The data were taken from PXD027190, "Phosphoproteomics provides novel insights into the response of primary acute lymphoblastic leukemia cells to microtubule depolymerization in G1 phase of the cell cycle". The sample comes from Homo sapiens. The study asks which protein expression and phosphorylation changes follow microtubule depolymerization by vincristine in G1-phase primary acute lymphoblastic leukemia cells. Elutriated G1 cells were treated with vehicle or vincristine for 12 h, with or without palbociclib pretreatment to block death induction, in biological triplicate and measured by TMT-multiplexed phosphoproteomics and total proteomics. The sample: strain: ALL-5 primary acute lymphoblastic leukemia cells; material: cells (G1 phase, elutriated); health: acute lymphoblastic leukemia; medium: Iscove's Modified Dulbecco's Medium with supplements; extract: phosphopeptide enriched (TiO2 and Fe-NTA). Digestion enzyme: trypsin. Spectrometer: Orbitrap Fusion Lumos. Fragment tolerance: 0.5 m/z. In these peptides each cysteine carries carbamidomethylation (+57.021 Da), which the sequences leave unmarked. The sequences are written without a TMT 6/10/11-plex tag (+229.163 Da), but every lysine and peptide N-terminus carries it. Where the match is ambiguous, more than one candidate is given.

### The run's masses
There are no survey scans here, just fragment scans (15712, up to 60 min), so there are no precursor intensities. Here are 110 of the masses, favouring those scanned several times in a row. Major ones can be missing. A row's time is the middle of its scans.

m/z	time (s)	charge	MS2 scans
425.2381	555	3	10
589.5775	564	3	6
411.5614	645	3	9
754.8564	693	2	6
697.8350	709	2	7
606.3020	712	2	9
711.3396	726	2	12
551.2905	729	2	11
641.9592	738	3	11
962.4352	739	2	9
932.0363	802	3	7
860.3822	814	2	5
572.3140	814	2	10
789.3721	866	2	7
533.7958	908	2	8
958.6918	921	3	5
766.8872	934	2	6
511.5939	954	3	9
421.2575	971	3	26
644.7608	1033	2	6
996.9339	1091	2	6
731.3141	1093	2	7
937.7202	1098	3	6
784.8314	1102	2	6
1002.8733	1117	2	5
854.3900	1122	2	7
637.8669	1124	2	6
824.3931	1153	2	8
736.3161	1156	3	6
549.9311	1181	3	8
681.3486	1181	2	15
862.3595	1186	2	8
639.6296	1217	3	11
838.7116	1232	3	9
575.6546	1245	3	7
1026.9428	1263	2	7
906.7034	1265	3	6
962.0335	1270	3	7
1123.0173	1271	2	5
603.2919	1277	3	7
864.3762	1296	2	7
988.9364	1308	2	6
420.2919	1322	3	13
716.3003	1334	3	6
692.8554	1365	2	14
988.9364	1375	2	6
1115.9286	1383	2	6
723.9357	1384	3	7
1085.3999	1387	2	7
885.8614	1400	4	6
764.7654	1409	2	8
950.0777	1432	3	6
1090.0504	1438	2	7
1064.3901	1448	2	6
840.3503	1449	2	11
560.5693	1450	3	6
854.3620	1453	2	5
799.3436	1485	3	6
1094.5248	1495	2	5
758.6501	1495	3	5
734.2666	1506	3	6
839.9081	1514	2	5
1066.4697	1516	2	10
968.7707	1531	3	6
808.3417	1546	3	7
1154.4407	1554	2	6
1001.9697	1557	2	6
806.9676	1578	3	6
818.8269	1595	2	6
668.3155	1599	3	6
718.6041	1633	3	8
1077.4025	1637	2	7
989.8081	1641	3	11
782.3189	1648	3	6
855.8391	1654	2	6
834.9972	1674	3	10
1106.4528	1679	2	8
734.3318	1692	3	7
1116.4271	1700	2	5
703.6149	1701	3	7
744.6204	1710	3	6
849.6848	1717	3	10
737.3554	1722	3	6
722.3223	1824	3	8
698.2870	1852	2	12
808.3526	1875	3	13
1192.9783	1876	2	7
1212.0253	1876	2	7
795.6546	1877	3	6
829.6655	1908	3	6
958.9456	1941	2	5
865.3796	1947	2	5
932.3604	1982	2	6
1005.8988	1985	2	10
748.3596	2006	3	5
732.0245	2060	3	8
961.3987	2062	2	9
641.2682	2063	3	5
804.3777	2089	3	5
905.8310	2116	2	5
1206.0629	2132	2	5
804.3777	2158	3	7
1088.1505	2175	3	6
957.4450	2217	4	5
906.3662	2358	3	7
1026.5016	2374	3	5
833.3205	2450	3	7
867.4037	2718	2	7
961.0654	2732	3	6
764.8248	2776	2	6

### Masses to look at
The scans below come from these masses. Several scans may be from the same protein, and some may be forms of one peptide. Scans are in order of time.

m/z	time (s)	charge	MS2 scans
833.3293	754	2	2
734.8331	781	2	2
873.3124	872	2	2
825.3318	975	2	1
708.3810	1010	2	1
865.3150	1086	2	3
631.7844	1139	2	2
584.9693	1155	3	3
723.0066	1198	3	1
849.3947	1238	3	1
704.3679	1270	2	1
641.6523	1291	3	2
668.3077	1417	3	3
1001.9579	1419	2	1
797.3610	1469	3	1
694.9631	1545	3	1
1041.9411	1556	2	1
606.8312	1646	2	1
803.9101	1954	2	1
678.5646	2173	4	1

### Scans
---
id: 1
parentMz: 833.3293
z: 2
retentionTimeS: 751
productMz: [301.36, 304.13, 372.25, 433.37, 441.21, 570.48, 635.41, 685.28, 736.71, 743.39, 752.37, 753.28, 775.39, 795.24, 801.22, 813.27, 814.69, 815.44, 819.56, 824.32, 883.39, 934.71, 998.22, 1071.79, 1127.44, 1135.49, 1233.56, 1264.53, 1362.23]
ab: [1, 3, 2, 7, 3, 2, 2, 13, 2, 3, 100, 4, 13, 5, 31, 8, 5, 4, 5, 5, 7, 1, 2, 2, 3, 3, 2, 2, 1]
Best candidate: AAS[Phospho]EDM[Oxidation]TSDEER - high, 99%
Assigned peaks: 304.13 = y2, 372.25 = b2, 433.37 = y3, 441.21 = b3-H3PO4, 570.48 = b4-H3PO4, 635.41 = y5, 685.28 = b5-H3PO4, 824.32 = p-H2O^2+, 883.39 = y7, 1127.44 = y9, 1135.49 = b9-H3PO4, 1233.56 = b9, 1264.53 = b10-H3PO4

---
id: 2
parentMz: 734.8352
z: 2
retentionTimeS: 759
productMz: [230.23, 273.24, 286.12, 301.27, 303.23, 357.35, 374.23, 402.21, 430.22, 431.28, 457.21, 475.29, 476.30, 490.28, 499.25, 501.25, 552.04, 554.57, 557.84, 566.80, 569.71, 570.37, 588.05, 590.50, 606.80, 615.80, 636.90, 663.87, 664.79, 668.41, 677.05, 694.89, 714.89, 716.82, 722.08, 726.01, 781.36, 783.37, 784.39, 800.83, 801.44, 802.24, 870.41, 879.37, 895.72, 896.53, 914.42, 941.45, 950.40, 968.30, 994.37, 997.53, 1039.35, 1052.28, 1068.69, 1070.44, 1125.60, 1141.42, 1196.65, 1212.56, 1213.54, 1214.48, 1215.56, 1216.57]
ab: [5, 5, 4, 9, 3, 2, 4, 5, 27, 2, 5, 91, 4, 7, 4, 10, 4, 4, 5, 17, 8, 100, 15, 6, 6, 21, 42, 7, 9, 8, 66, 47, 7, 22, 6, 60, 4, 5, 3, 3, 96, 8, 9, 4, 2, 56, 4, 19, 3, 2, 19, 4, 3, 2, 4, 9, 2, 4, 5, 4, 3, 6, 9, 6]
Best candidate: AEAS[Phospho]PNDTAGAR - high, 99%
Assigned peaks: 273.24 = a1, 286.12 = y3-NH3, 301.27 = b1, 303.23 = y3, 357.35 = y4-NH3, 374.23 = y4, 402.21 = a2, 430.22 = b2, 431.28 = b2 isotope, 457.21 = y5-H2O, 475.29 = y5, 476.30 = y5 isotope, 501.25 = b3, 570.37 = b4-H3PO4, 590.50 = y6, 668.41 = b4, 726.01 = p-H2O^2+, 781.36 = b6-H3PO4, 783.37 = y8-H2O, 801.44 = y8, 870.41 = y9-H3PO4, 879.37 = b6, 896.53 = b7-H3PO4, 941.45 = y10-H3PO4, 950.40 = y9-H2O, 968.30 = y9, 994.37 = b7, 997.53 = b8-H3PO4, 1039.35 = y10, 1068.69 = b9-H3PO4, 1070.44 = y11-H3PO4, 1125.60 = b10-H3PO4, 1196.65 = b11-H3PO4

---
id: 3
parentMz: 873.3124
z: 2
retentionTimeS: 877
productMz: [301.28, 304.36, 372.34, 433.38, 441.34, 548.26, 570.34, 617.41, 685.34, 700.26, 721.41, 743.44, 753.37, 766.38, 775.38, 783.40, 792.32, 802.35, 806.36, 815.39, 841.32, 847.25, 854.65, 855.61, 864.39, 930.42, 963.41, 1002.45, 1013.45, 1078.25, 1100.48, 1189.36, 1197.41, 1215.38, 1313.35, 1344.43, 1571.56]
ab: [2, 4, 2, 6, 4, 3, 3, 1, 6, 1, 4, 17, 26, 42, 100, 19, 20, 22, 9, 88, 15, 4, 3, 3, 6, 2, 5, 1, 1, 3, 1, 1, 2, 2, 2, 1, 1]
Against scan 1, the neutral mass is about 79.97 Da heavier. Shared peaks include scan 1's b2, y2 and y3. Shifted by that mass: scan 1's y7 to 963.41.
Best candidate: AAS[Phospho]EDM[Oxidation]TS[Phospho]DEER - low, 60% or AAS[Phospho]EDM[Oxidation]T[Phospho]SDEER - very low, 30%
The site of the modification is ambiguous.
Assigned peaks (best match): 301.28 = b1, 304.36 = y2, 372.34 = b2, 433.38 = y3, 441.34 = b3-H3PO4, 548.26 = y4, 570.34 = b4-H3PO4, 617.41 = y5-H3PO4, 685.34 = b5-H3PO4, 783.40 = b5, 864.39 = p-H2O^2+, 930.42 = b6, 963.41 = y7, 1013.45 = b7-H2O, 1078.25 = y8, 1100.48 = b8-H3PO4, 1215.38 = b9-H3PO4, 1344.43 = b10-H3PO4, 1571.56 = b11

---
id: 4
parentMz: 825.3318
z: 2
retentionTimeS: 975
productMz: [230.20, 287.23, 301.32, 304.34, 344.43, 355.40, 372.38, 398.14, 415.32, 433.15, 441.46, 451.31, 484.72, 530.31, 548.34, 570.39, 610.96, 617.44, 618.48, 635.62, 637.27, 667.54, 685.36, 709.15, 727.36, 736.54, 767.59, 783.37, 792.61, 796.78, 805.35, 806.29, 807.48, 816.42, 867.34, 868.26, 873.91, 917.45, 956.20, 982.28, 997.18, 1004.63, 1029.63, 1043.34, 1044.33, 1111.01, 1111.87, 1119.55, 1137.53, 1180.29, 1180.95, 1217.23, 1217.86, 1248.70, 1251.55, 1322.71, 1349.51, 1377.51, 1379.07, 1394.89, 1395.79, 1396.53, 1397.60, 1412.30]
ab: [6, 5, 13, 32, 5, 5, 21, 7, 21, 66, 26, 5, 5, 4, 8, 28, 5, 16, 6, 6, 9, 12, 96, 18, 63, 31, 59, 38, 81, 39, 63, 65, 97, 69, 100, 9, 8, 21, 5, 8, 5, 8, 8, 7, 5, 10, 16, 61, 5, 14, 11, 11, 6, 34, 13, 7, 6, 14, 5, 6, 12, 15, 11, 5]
Compared with scan 1, the neutral mass is about 15.99 Da lighter. The peaks in common include that scan's b2, y2, y3 and y5. Moved by the same mass: scan 1's y7 to 867.34.
Best candidate: AAS[Phospho]EDMTSDEER - high, 99%
Assigned peaks: 287.23 = y2-NH3, 301.32 = b1, 304.34 = y2, 344.43 = a2, 355.40 = b2-NH3, 372.38 = b2, 415.32 = y3-H2O, 433.15 = y3, 441.46 = b3-H3PO4, 530.31 = y4-H2O, 548.34 = y4, 570.39 = b4-H3PO4, 617.44 = y5-H2O, 635.62 = y5, 685.36 = b5-H3PO4, 736.54 = y6, 783.37 = b5, 816.42 = p-H2O^2+, 867.34 = y7, 868.26 = y7 isotope, 917.45 = b7-H3PO4, 1004.63 = b8-H3PO4, 1119.55 = b9-H3PO4, 1248.70 = b10-H3PO4, 1251.55 = y11-H3PO4, 1349.51 = y11, 1377.51 = b11-H3PO4

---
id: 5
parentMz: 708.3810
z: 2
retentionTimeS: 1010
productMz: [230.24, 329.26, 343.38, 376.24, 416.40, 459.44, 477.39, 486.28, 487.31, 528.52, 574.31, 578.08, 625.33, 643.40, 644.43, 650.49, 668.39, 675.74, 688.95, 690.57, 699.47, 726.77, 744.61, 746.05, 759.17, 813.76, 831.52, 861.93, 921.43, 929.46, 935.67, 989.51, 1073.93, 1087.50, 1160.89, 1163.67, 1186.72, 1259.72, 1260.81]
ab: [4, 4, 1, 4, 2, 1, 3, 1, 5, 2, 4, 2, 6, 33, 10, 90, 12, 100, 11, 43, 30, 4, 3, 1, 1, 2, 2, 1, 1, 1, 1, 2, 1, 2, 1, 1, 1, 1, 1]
Best candidate: VSASS[Phospho]PTTK - high, 98%
Assigned peaks: 329.26 = b1, 376.24 = y1, 477.39 = y2, 487.31 = b3, 574.31 = b4, 643.40 = b5-H3PO4, 644.43 = b5-H3PO4 isotope, 699.47 = p-H2O^2+, 744.61 = y5-H3PO4, 831.52 = y6-H3PO4, 921.43 = b7-H2O, 989.51 = y8-H3PO4

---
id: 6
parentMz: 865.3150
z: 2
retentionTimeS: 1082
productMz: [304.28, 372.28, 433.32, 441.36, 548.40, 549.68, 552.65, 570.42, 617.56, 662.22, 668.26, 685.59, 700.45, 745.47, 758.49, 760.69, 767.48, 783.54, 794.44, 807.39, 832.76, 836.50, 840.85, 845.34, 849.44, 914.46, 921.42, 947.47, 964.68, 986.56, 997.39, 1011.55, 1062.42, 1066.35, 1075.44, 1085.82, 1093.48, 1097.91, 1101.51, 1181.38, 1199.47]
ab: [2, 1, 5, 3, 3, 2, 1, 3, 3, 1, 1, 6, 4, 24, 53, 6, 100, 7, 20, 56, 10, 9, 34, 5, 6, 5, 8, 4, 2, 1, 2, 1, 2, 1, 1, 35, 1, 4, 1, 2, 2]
Relative to scan 4, the neutral mass is about 79.97 Da heavier. Shared peaks include that scan's b5, y2, y3 and y4. Shifted by that mass: that scan's y7 to 947.47.
Best candidate: AAS[Phospho]EDMTS[Phospho]DEER - medium, 65% or AAS[Phospho]EDMT[Phospho]SDEER - very low, 25%
The site of the modification is ambiguous.
Assigned peaks (best match): 304.28 = y2, 433.32 = y3, 441.36 = b3-H3PO4, 548.40 = y4, 570.42 = b4-H3PO4, 617.56 = y5-H3PO4, 685.59 = b5-H3PO4, 783.54 = b5, 849.44 = y7-H3PO4, 914.46 = b6, 947.47 = y7, 964.68 = y8-H3PO4, 1062.42 = y8, 1093.48 = y9-H3PO4, 1199.47 = b9-H3PO4

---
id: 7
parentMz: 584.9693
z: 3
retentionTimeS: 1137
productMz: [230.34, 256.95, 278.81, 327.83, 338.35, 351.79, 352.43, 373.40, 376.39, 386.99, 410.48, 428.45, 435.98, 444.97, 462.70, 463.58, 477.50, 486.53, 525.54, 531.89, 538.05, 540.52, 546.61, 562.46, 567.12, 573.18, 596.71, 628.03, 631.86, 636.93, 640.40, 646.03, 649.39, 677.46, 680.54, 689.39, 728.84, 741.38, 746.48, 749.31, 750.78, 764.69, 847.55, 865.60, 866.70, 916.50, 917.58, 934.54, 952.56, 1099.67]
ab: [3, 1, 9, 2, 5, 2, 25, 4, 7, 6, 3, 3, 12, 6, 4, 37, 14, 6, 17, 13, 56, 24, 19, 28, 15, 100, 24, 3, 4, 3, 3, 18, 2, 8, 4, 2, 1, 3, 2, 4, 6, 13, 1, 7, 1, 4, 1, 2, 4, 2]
Best candidate: RTS[Phospho]FSTSDVSK - medium, 75% or RT[Phospho]SFSTSDVSK - very low, 25%
The site of the modification is ambiguous.
Assigned peaks (best match): 278.81 = b3-H3PO4^2+, 327.83 = b3^2+, 352.43 = b4-H3PO4^2+, 376.39 = y1, 435.98 = b5-H2O^2+, 444.97 = b5^2+, 463.58 = y2, 486.53 = b6-H2O^2+, 562.46 = y3, 596.71 = b8^2+ or b9-H3PO4^2+, 636.93 = b9-H2O^2+, 640.40 = b10-H3PO4^2+, 646.03 = b9^2+, 677.46 = y4, 680.54 = b10-H2O^2+, 764.69 = y5, 865.60 = y6, 866.70 = y6 isotope, 952.56 = y7, 1099.67 = y8

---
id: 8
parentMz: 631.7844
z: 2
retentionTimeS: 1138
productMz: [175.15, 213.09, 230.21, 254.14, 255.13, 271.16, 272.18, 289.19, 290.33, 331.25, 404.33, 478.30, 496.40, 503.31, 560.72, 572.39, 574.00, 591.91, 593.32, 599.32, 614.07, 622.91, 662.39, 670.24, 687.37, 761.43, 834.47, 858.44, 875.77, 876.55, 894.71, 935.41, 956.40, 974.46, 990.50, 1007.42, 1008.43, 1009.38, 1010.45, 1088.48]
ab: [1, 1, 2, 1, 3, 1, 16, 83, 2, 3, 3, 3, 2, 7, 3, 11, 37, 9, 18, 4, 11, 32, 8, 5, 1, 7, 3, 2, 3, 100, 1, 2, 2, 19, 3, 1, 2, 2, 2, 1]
Best candidate: TFDS[Phospho]VDNR - high, 99%
Assigned peaks: 175.15 = y1, 271.16 = y2-H2O, 272.18 = y2-NH3, 289.19 = y2, 331.25 = b1, 404.33 = y3, 478.30 = b2, 503.31 = y4, 572.39 = y5-H3PO4, 593.32 = b3, 622.91 = p-H2O^2+, 662.39 = b4-H3PO4, 670.24 = y5, 687.37 = y6-H3PO4, 761.43 = b5-H3PO4, 834.47 = y7-H3PO4, 876.55 = b6-H3PO4, 956.40 = b6-H2O, 974.46 = b6, 990.50 = b7-H3PO4, 1088.48 = b7

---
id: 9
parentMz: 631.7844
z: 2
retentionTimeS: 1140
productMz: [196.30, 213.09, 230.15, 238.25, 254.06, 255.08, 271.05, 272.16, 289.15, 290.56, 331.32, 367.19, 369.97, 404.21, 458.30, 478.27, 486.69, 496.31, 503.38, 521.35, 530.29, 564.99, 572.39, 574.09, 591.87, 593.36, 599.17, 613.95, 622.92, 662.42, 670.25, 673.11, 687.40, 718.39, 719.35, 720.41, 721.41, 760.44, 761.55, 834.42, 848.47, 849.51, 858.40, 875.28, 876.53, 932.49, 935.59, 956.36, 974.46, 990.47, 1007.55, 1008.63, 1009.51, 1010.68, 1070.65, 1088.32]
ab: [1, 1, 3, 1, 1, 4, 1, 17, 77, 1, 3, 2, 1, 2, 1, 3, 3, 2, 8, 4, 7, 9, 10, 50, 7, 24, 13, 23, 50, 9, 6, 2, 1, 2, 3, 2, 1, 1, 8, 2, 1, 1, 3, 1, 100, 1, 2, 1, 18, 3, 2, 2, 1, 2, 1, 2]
Same precursor as scan 8 and at about the same time. The peaks in common include that scan's b1, b2, b3, b6, y2, y3, y4 and y5.
Best candidate: TFDS[Phospho]VDNR - high, 99%
Assigned peaks: 272.16 = y2-NH3, 289.15 = y2, 331.32 = b1, 404.21 = y3, 478.27 = b2, 503.38 = y4, 572.39 = y5-H3PO4, 593.36 = b3, 622.92 = p-H2O^2+, 662.42 = b4-H3PO4, 670.25 = y5, 687.40 = y6-H3PO4, 761.55 = b5-H3PO4, 834.42 = y7-H3PO4, 876.53 = b6-H3PO4, 974.46 = b6, 990.47 = b7-H3PO4

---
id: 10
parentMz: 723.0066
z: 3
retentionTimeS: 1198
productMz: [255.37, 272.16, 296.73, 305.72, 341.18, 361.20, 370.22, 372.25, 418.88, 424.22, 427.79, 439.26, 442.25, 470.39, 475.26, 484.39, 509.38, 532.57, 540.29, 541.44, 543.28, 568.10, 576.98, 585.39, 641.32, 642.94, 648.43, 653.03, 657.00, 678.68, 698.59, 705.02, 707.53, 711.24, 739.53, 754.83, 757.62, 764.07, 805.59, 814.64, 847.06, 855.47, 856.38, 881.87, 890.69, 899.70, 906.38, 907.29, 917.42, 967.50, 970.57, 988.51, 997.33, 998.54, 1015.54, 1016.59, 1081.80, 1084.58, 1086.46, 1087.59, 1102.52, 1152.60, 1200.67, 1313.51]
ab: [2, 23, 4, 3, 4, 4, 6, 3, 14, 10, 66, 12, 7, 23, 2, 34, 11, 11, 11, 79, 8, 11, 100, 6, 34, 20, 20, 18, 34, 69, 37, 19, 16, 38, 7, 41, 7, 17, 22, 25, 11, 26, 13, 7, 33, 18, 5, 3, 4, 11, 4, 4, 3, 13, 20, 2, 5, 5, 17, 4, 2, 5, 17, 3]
Best candidate: AAHTEDINACTLTTS[Phospho]PR - high, 99%
Assigned peaks: 272.16 = y2, 305.72 = b4^2+, 341.18 = y3-H3PO4, 370.22 = b5^2+, 372.25 = b2, 427.79 = b6^2+, 439.26 = y3, 442.25 = y4-H3PO4, 484.39 = b7^2+, 509.38 = b3, 532.57 = b8-H2O^2+, 540.29 = y4, 541.44 = b8^2+, 543.28 = y5-H3PO4, 568.10 = b9-H2O^2+, 576.98 = b9^2+, 641.32 = y5, 657.00 = b10^2+, 698.59 = b11-H2O^2+, 707.53 = b11^2+, 739.53 = b5, 754.83 = b12-H2O^2+ or y6, 757.62 = y7-H3PO4, 764.07 = b12^2+, 805.59 = b13-H2O^2+, 814.64 = b13^2+, 855.47 = y7, 856.38 = y7 isotope, 899.70 = b15-H3PO4^2+, 917.42 = y8-H3PO4, 967.50 = b7, 998.54 = y8-NH3, 1015.54 = y8, 1016.59 = y8 isotope, 1081.80 = b8, 1086.46 = y9, 1087.59 = y9 isotope, 1102.52 = y10-H3PO4, 1152.60 = b9, 1200.67 = y10, 1313.51 = y11

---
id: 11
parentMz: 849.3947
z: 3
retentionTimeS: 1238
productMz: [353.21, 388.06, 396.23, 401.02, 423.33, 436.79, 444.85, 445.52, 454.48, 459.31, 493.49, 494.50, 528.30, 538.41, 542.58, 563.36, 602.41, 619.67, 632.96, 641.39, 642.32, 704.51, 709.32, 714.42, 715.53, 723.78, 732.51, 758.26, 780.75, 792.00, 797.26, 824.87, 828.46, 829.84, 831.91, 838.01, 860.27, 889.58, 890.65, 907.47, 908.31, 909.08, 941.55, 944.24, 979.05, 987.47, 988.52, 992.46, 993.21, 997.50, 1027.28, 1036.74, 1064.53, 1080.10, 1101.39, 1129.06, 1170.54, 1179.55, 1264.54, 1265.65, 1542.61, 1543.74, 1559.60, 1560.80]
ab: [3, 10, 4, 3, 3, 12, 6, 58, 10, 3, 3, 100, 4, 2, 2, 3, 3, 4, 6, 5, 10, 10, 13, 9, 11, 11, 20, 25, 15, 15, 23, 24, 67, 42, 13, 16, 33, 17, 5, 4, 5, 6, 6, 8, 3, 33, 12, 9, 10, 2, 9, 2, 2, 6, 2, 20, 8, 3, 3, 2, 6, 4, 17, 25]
Best candidate: RRYS[Phospho]DPPTYCLPPASGQTNG - medium, 80% or RRY[Phospho]SDPPTYCLPPASGQTNG - very low, 15%
The site of the modification is ambiguous.
Assigned peaks (best match): 353.21 = b3^2+, 388.06 = b4-H3PO4^2+, 436.79 = b4^2+, 445.52 = b5-H3PO4^2+, 494.50 = b5^2+, 563.36 = y6, 714.42 = y8-NH3 or b9-H2O^2+, 723.78 = b9^2+, 792.00 = b19-H3PO4^3+, 828.46 = y9, 860.27 = b11^2+, 889.58 = b5-H3PO4, 890.65 = b5-H3PO4 isotope, 941.55 = y10, 987.47 = b5, 988.52 = b5 isotope, 992.46 = b14^2+, 1027.28 = b15-H2O^2+, 1064.53 = b16^2+, 1101.39 = y11, 1559.60 = y15

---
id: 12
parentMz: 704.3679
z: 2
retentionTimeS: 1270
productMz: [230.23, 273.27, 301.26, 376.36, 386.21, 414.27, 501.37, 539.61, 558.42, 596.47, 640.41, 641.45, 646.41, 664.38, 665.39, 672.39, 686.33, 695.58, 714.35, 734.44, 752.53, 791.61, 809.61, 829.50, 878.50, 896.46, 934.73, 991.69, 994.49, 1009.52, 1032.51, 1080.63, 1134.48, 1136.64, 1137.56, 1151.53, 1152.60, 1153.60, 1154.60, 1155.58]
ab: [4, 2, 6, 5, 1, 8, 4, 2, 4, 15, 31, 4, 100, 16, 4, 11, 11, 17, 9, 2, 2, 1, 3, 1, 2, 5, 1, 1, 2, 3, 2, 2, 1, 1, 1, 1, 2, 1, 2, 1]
Best candidate: ALSGSS[Phospho]GYK - medium, 75% or ALSGS[Phospho]SGYK - very low, 25%
The site of the modification is ambiguous.
Assigned peaks (best match): 273.27 = a1, 301.26 = b1, 376.36 = y1, 414.27 = b2, 501.37 = b3, 558.42 = b4, 596.47 = y3, 695.58 = p-H2O^2+, 714.35 = b6-H3PO4, 752.53 = y5-H3PO4, 809.61 = y6-H3PO4, 896.46 = y7-H3PO4, 994.49 = y7, 1009.52 = y8-H3PO4, 1032.51 = b8

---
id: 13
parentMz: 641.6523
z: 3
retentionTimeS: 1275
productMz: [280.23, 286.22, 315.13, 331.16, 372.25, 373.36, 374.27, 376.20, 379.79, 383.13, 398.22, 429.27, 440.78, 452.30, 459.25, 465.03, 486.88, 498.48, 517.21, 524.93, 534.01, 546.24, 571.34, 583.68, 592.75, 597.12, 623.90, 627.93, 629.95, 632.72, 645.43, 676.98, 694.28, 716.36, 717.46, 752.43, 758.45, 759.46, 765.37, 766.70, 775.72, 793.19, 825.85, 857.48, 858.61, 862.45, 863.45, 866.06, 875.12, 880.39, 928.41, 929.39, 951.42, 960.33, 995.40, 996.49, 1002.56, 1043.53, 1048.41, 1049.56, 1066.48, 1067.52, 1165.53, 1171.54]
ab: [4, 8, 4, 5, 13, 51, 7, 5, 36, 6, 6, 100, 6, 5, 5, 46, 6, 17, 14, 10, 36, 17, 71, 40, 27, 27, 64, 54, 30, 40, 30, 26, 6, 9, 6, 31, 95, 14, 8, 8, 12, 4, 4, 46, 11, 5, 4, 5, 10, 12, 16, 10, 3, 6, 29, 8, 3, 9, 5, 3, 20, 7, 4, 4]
Best candidate: NDSVIVADQT[Phospho]PTPTR - high, 99%
Assigned peaks: 286.22 = y5^2+, 373.36 = y3, 374.27 = y3 isotope, 379.79 = b5^2+, 429.27 = b6^2+, 440.78 = y7^2+, 459.25 = b2, 465.03 = b7^2+, 498.48 = y8^2+, 524.93 = y9-H2O^2+, 534.01 = y9^2+, 546.24 = b3, 571.34 = y5, 583.68 = y10^2+, 627.93 = b10-H3PO4^2+, 645.43 = b4, 676.98 = b10^2+, 716.36 = b11-H2O^2+, 752.43 = y6, 758.45 = b5, 759.46 = b5 isotope, 775.72 = b13-H3PO4^2+ or b12^2+, 857.48 = b6, 858.61 = b6 isotope, 862.45 = y7-H2O, 866.06 = b14-H2O^2+, 875.12 = b14^2+, 880.39 = y7, 928.41 = b7, 929.39 = b7 isotope, 995.40 = y8, 996.49 = y8 isotope, 1043.53 = b8, 1066.48 = y9, 1165.53 = y10, 1171.54 = b9

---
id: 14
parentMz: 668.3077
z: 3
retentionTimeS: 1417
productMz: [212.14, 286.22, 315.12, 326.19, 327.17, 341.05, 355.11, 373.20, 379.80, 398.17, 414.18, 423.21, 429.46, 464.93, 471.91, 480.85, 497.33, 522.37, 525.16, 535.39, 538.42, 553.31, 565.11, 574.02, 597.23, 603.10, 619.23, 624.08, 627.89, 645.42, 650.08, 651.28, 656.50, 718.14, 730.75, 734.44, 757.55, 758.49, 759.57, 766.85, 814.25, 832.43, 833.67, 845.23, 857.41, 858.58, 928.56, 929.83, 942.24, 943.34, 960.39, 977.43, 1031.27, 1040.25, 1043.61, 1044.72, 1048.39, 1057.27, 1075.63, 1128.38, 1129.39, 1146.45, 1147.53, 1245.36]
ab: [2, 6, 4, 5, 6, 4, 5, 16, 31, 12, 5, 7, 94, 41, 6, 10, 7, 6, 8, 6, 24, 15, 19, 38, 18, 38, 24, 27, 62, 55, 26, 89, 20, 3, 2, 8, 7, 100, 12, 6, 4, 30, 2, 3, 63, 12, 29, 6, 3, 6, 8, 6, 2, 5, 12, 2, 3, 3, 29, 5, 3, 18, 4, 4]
Against scan 13, this peptide measures about 79.97 Da heavier. Recurring here: that scan's b5, b5^2+, b6, b6^2+, b7, b7^2+, b8 and y3. Shifted by that mass, divided by the ion's charge: that scan's y5 to 651.28, y5^2+ to 326.19, y6 to 832.43, y7 to 960.39, y7^2+ to 480.85.
Best candidate: NDSVIVADQT[Phospho]PT[Phospho]PTR - high, 98%
Assigned peaks: 326.19 = y5^2+, 373.20 = y3, 379.80 = b5^2+, 429.46 = b6^2+, 464.93 = b7^2+, 480.85 = y7^2+, 522.37 = b8^2+, 538.42 = y8^2+, 553.31 = y5-H3PO4, 574.02 = y9^2+, 627.89 = b10-H3PO4^2+, 645.42 = b4, 651.28 = y5, 734.44 = y6-H3PO4, 758.49 = b5, 759.57 = b5 isotope, 766.85 = b12-H3PO4^2+, 814.25 = y6-H2O, 832.43 = y6, 857.41 = b6, 858.58 = b6 isotope, 928.56 = b7, 943.34 = y7-NH3, 960.39 = y7, 977.43 = y8-H3PO4, 1043.61 = b8, 1044.72 = b8 isotope, 1048.39 = y9-H3PO4, 1146.45 = y9

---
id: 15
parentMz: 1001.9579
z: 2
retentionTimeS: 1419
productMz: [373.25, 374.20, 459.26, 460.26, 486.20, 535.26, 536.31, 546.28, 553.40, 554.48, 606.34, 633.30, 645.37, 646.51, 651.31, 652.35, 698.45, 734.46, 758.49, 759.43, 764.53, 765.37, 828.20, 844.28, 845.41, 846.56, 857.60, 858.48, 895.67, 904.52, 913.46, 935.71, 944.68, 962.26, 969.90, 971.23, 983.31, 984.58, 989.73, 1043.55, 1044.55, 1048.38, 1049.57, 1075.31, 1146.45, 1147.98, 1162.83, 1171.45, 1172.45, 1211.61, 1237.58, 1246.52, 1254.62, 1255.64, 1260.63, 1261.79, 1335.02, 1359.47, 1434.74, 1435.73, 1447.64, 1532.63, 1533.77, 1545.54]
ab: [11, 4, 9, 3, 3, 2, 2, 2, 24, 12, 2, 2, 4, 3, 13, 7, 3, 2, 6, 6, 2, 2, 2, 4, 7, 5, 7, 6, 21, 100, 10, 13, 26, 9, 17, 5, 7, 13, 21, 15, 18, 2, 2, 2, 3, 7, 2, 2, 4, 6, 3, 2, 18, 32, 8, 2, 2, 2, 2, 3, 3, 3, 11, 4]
The same neutral mass as scan 14, at another charge and at about the same time. The peaks in common include scan 14's b4, b5, b6, b8, y3, y5 and y9.
Best candidate: NDSVIVADQT[Phospho]PT[Phospho]PTR - fairly high, 95%
Assigned peaks: 373.25 = y3, 374.20 = y3 isotope, 459.26 = b2, 460.26 = b2 isotope, 546.28 = b3, 553.40 = y5-H3PO4, 554.48 = y5-H3PO4 isotope, 633.30 = y5-H2O, 645.37 = b4, 651.31 = y5, 652.35 = y5 isotope, 734.46 = y6-H3PO4, 758.49 = b5, 857.60 = b6, 1043.55 = b8, 1048.38 = y9-H3PO4, 1049.57 = y9-H3PO4 isotope, 1075.31 = y8, 1146.45 = y9, 1254.62 = b10-H3PO4, 1260.63 = y11-H3PO4, 1261.79 = y11-H3PO4 isotope, 1532.63 = b12-H3PO4

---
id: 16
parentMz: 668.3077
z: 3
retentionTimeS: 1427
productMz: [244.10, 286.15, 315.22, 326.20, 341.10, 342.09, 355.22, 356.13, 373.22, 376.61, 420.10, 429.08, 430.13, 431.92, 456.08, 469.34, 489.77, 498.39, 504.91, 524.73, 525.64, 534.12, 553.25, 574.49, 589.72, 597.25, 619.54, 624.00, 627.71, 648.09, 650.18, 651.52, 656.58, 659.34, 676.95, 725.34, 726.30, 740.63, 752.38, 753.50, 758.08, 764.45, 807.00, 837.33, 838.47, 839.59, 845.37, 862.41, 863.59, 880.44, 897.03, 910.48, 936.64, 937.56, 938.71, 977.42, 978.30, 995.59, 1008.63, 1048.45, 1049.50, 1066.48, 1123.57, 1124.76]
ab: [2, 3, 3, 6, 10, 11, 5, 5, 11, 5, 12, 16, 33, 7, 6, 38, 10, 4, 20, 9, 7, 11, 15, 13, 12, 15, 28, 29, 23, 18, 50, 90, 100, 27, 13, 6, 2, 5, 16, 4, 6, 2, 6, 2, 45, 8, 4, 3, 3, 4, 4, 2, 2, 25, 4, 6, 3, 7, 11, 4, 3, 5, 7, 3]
The same precursor as scan 14 and at about the same time. A modification may sit on another residue here, which would move the fragments between the two sites. Shared peaks include scan 14's y3, y5 and y5^2+.
Best candidate: NDS[Phospho]VIVADQTPT[Phospho]PTR - fairly high, 95%
Assigned peaks: 326.20 = y5^2+, 355.22 = y3-H2O, 373.22 = y3, 456.08 = b7-H3PO4^2+, 469.34 = b6^2+, 498.39 = y8^2+, 504.91 = b7^2+, 534.12 = y9^2+, 553.25 = b8-H2O^2+ or y5-H3PO4, 574.49 = y10-H2O^2+, 651.52 = y5, 725.34 = b4, 726.30 = b4 isotope, 740.63 = b5-H3PO4, 752.38 = y6, 753.50 = y6 isotope, 807.00 = b12-H2O^2+, 838.47 = b5, 880.44 = y7, 937.56 = b6, 938.71 = b6 isotope, 995.59 = y8, 1008.63 = b7, 1066.48 = y9, 1123.57 = b8, 1124.76 = b8 isotope

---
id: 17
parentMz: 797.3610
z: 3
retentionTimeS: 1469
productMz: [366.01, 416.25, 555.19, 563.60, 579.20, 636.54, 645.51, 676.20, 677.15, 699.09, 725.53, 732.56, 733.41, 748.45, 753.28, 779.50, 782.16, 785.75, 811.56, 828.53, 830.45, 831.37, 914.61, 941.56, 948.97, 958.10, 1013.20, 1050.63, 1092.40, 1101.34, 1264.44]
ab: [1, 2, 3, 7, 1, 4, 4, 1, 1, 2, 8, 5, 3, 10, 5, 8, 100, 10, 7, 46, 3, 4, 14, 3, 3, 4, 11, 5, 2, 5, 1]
Best candidate: RYS[Phospho]DPPTYCLPPASGQTNG - medium, 80% or RY[Phospho]SDPPTYCLPPASGQTNG - very low, 15%
The site of the modification is ambiguous.
Assigned peaks (best match): 645.51 = b8^2+, 725.53 = b9^2+, 782.16 = b10^2+, 811.56 = y9-NH3, 828.53 = y9, 831.37 = b4, 914.61 = b13^2+, 941.56 = y10, 948.97 = b14-H2O^2+, 958.10 = b14^2+, 1050.63 = b16^2+

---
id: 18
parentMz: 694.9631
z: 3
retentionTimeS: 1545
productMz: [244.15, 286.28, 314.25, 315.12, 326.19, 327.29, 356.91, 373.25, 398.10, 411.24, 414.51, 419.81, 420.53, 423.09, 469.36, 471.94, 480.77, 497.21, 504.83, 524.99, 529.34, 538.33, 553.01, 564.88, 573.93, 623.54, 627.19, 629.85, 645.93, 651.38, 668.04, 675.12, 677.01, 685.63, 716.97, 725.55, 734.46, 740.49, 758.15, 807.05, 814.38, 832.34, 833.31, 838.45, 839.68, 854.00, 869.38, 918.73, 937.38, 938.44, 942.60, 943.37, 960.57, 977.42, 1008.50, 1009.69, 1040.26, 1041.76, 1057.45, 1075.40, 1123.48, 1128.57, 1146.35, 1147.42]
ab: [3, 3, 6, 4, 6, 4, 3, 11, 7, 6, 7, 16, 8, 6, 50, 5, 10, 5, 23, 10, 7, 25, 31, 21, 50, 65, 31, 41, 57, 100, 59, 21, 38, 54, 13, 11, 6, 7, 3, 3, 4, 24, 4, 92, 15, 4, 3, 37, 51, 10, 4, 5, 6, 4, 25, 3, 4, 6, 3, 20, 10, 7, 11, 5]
Relative to scan 14, this peptide measures about 79.97 Da heavier. Shared peaks include scan 14's y3, y5, y5^2+, y6, y7^2+, y8^2+, y9 and y9^2+. Shifted by that mass, divided by the ion's charge: that scan's b5 to 838.45, b5^2+ to 419.81, b6 to 937.38, b6^2+ to 469.36, b7 to 1008.50.
Best candidate: NDS[Phospho]VIVADQT[Phospho]PT[Phospho]PTR - fairly high, 90%
Assigned peaks: 326.19 = y5^2+, 373.25 = y3, 419.81 = b5^2+, 469.36 = b6^2+, 480.77 = y7^2+, 504.83 = b7^2+, 524.99 = y9-H3PO4^2+, 538.33 = y8^2+, 564.88 = y9-H2O^2+, 573.93 = y9^2+, 623.54 = y10^2+, 651.38 = y5, 668.04 = b10-H3PO4^2+, 716.97 = b10^2+, 734.46 = y6-H3PO4, 740.49 = b5-H3PO4, 807.05 = b12-H3PO4^2+, 814.38 = y6-H2O, 832.34 = y6, 833.31 = y6 isotope, 838.45 = b5, 937.38 = b6, 938.44 = b6 isotope, 943.37 = y7-NH3, 977.42 = y8-H3PO4, 1008.50 = b7, 1009.69 = b7 isotope, 1075.40 = y8, 1123.48 = b8, 1146.35 = y9, 1147.42 = y9 isotope

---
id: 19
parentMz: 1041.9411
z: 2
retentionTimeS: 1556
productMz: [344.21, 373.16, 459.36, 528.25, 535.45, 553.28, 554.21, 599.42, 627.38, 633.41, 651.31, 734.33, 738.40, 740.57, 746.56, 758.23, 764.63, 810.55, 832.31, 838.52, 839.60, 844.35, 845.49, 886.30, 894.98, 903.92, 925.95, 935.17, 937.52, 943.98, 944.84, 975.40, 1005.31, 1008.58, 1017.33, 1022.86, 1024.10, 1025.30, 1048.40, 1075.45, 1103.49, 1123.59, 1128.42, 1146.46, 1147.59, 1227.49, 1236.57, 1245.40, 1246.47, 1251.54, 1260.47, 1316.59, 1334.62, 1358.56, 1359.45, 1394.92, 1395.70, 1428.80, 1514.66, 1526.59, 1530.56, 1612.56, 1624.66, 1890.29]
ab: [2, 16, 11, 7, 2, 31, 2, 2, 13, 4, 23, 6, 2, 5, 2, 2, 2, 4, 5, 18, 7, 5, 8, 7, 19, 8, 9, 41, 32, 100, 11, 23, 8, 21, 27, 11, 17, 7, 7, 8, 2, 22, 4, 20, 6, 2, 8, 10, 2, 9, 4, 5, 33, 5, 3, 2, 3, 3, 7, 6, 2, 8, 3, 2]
Same neutral mass as scan 18, in a different charge state and at about the same time. The peaks in common include that scan's b6, b7, b8, y3, y5, y6, y8 and y9.
Best candidate: NDS[Phospho]VIVADQT[Phospho]PT[Phospho]PTR - high, 98%
Assigned peaks: 344.21 = b1, 373.16 = y3, 459.36 = b2, 528.25 = b3-H3PO4, 553.28 = y5-H3PO4, 627.38 = b4-H3PO4, 633.41 = y5-H2O, 651.31 = y5, 734.33 = y6-H3PO4, 740.57 = b5-H3PO4, 810.55 = a5, 832.31 = y6, 838.52 = b5, 937.52 = b6, 1008.58 = b7, 1048.40 = y9-H3PO4, 1075.45 = y8, 1123.59 = b8, 1128.42 = y9-H2O, 1146.46 = y9, 1147.59 = y10-H3PO4, 1227.49 = y10-H2O, 1245.40 = y10, 1246.47 = y10 isotope, 1251.54 = b9, 1334.62 = b10-H3PO4, 1358.56 = y11, 1359.45 = y11 isotope, 1526.59 = y13-H3PO4, 1624.66 = y13

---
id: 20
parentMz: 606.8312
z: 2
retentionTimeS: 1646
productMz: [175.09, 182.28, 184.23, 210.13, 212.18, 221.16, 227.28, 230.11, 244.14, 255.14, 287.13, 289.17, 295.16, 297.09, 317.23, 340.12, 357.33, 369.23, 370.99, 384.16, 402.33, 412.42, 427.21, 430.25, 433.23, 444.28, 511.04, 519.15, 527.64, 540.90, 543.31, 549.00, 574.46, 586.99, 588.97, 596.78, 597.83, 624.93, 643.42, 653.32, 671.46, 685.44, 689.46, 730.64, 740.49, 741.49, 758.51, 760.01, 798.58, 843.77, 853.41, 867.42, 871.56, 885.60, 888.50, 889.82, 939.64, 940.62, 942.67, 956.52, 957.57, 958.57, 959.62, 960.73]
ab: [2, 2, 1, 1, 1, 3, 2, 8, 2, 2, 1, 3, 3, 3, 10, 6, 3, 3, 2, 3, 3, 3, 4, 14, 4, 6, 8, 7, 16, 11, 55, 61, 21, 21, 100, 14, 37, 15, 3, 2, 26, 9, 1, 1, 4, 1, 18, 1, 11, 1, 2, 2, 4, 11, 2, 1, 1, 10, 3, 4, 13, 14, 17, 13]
Best candidate: SLLQSLS[Phospho]R - high, 99%
Assigned peaks: 175.09 = y1, 244.14 = y2-H3PO4, 289.17 = a1, 317.23 = b1, 357.33 = y3-H3PO4, 402.33 = a2, 412.42 = b2-H2O, 430.25 = b2, 444.28 = y4-H3PO4, 543.31 = b3, 597.83 = p-H2O^2+, 643.42 = a4, 671.46 = b4, 685.44 = y6-H3PO4, 740.49 = b5-H2O, 758.51 = b5, 798.58 = y7-H3PO4, 871.56 = b6, 940.62 = b7-H3PO4

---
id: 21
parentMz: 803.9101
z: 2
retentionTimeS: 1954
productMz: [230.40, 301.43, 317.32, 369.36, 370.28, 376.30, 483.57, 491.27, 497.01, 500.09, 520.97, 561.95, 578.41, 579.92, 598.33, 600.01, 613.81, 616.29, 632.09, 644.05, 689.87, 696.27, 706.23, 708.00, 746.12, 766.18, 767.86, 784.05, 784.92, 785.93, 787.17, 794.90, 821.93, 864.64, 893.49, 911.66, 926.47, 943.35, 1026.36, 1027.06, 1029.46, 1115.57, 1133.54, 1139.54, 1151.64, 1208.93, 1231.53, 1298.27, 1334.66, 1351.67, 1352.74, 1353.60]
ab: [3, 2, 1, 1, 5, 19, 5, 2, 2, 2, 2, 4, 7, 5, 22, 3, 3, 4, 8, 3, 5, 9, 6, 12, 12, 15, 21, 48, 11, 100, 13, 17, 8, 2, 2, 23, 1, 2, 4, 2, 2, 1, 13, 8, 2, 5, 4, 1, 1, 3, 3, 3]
Best candidate: AS[Phospho]LDSVFSDK - high, 99%
Assigned peaks: 301.43 = b1, 370.28 = b2-H3PO4, 376.30 = y1, 483.57 = b3-H3PO4, 491.27 = y2, 578.41 = y3, 598.33 = b4-H3PO4, 696.27 = b4, 794.90 = p-H2O^2+, 893.49 = y6-H2O, 911.66 = y6, 1026.36 = y7, 1029.46 = b7, 1133.54 = b9-H3PO4, 1139.54 = y8, 1231.53 = b9

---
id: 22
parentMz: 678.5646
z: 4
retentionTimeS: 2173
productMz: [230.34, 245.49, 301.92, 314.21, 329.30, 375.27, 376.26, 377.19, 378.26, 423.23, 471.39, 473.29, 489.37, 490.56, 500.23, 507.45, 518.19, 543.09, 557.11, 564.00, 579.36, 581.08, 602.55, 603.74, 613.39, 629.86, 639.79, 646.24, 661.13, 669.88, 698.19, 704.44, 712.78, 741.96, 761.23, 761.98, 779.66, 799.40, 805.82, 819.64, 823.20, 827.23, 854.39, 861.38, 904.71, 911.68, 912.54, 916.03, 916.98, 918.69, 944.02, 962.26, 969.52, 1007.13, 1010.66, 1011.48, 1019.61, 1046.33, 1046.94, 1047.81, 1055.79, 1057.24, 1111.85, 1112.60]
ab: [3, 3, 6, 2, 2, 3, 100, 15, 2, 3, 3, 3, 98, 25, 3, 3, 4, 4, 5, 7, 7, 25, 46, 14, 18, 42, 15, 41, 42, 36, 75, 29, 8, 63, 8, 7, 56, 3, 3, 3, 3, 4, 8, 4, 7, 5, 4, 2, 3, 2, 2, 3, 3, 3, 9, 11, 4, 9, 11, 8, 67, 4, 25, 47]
Best candidate: RGTGQS[Phospho]DDS[Phospho]DIWDDTALIK - very low, 35% or RGT[Phospho]GQS[Phospho]DDSDIWDDTALIK - very low, 35% or RGT[Phospho]GQSDDS[Phospho]DIWDDTALIK - very low, 20%
The site of the modification is ambiguous.
Assigned peaks (best match): 376.26 = y1, 377.19 = y1 isotope, 471.39 = y2-H2O, 489.37 = y2, 490.56 = y2 isotope, 602.55 = y3, 603.74 = y3 isotope, 761.23 = b11^2+, 854.39 = b12^2+, 969.52 = b14^2+, 1011.48 = b7, 1046.33 = b16-H2O^2+, 1055.79 = b16^2+ or y15^2+, 1111.85 = b17^2+

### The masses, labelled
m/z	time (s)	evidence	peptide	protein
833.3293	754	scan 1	AAS[Phospho]EDM[Oxidation]TSDEER	CIC
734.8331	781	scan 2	AEAS[Phospho]PNDTAGAR	CIC
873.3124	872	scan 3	AAS[Phospho]EDM[Oxidation]TS[Phospho]DEER (site uncertain)	CIC
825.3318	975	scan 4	AAS[Phospho]EDMTSDEER	CIC
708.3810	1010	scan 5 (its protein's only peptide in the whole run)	VSASS[Phospho]PTTK	PHF20 (rests on one peptide)
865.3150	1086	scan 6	AAS[Phospho]EDMTS[Phospho]DEER (site uncertain)	CIC
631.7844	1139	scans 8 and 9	TFDS[Phospho]VDNR	CIC
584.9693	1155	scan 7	RTS[Phospho]FSTSDVSK (site uncertain)	MYO9B
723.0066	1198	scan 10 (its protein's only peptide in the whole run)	AAHTEDINACTLTTS[Phospho]PR	RAF1 (rests on one peptide)
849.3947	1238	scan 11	RRYS[Phospho]DPPTYCLPPASGQTNG (site uncertain)	MYO9B
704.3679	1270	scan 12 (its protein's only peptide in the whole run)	ALSGSS[Phospho]GYK (site uncertain)	GTF2E2 (rests on one peptide)
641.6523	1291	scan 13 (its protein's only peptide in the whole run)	NDSVIVADQT[Phospho]PTPTR	ATF2 (rests on one peptide)
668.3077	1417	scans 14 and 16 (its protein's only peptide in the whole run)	NDSVIVADQT[Phospho]PT[Phospho]PTR	ATF2 (rests on one peptide)
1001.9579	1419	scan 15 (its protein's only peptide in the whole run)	NDSVIVADQT[Phospho]PT[Phospho]PTR	ATF2 (rests on one peptide)
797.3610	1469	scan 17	RYS[Phospho]DPPTYCLPPASGQTNG (site uncertain)	MYO9B
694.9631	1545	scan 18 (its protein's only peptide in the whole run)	NDS[Phospho]VIVADQT[Phospho]PT[Phospho]PTR	ATF2 (rests on one peptide)
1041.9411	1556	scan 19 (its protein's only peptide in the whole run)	NDS[Phospho]VIVADQT[Phospho]PT[Phospho]PTR	ATF2 (rests on one peptide)
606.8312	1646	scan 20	SLLQSLS[Phospho]R	MYO9B
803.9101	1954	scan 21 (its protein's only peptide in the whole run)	AS[Phospho]LDSVFSDK	RSBN1L (rests on one peptide)
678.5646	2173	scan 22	RGTGQS[Phospho]DDS[Phospho]DIWDDTALIK (site uncertain)	SMN1

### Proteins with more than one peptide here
- Scans 1, 2, 3, 4, 6, 8 and 9: 3 peptides of Protein capicua homolog (CIC, Q96RK0). These scans cover residues 1338-1349, 1606-1617 and 2250-2257 of its 2517 residues.
- Scans 7, 11, 17 and 20: 4 peptides of Unconventional myosin-IXb (MYO9B, Q13459). These scans cover residues 762-769, 1352-1362 and 2138-2157 of its 2157 residues.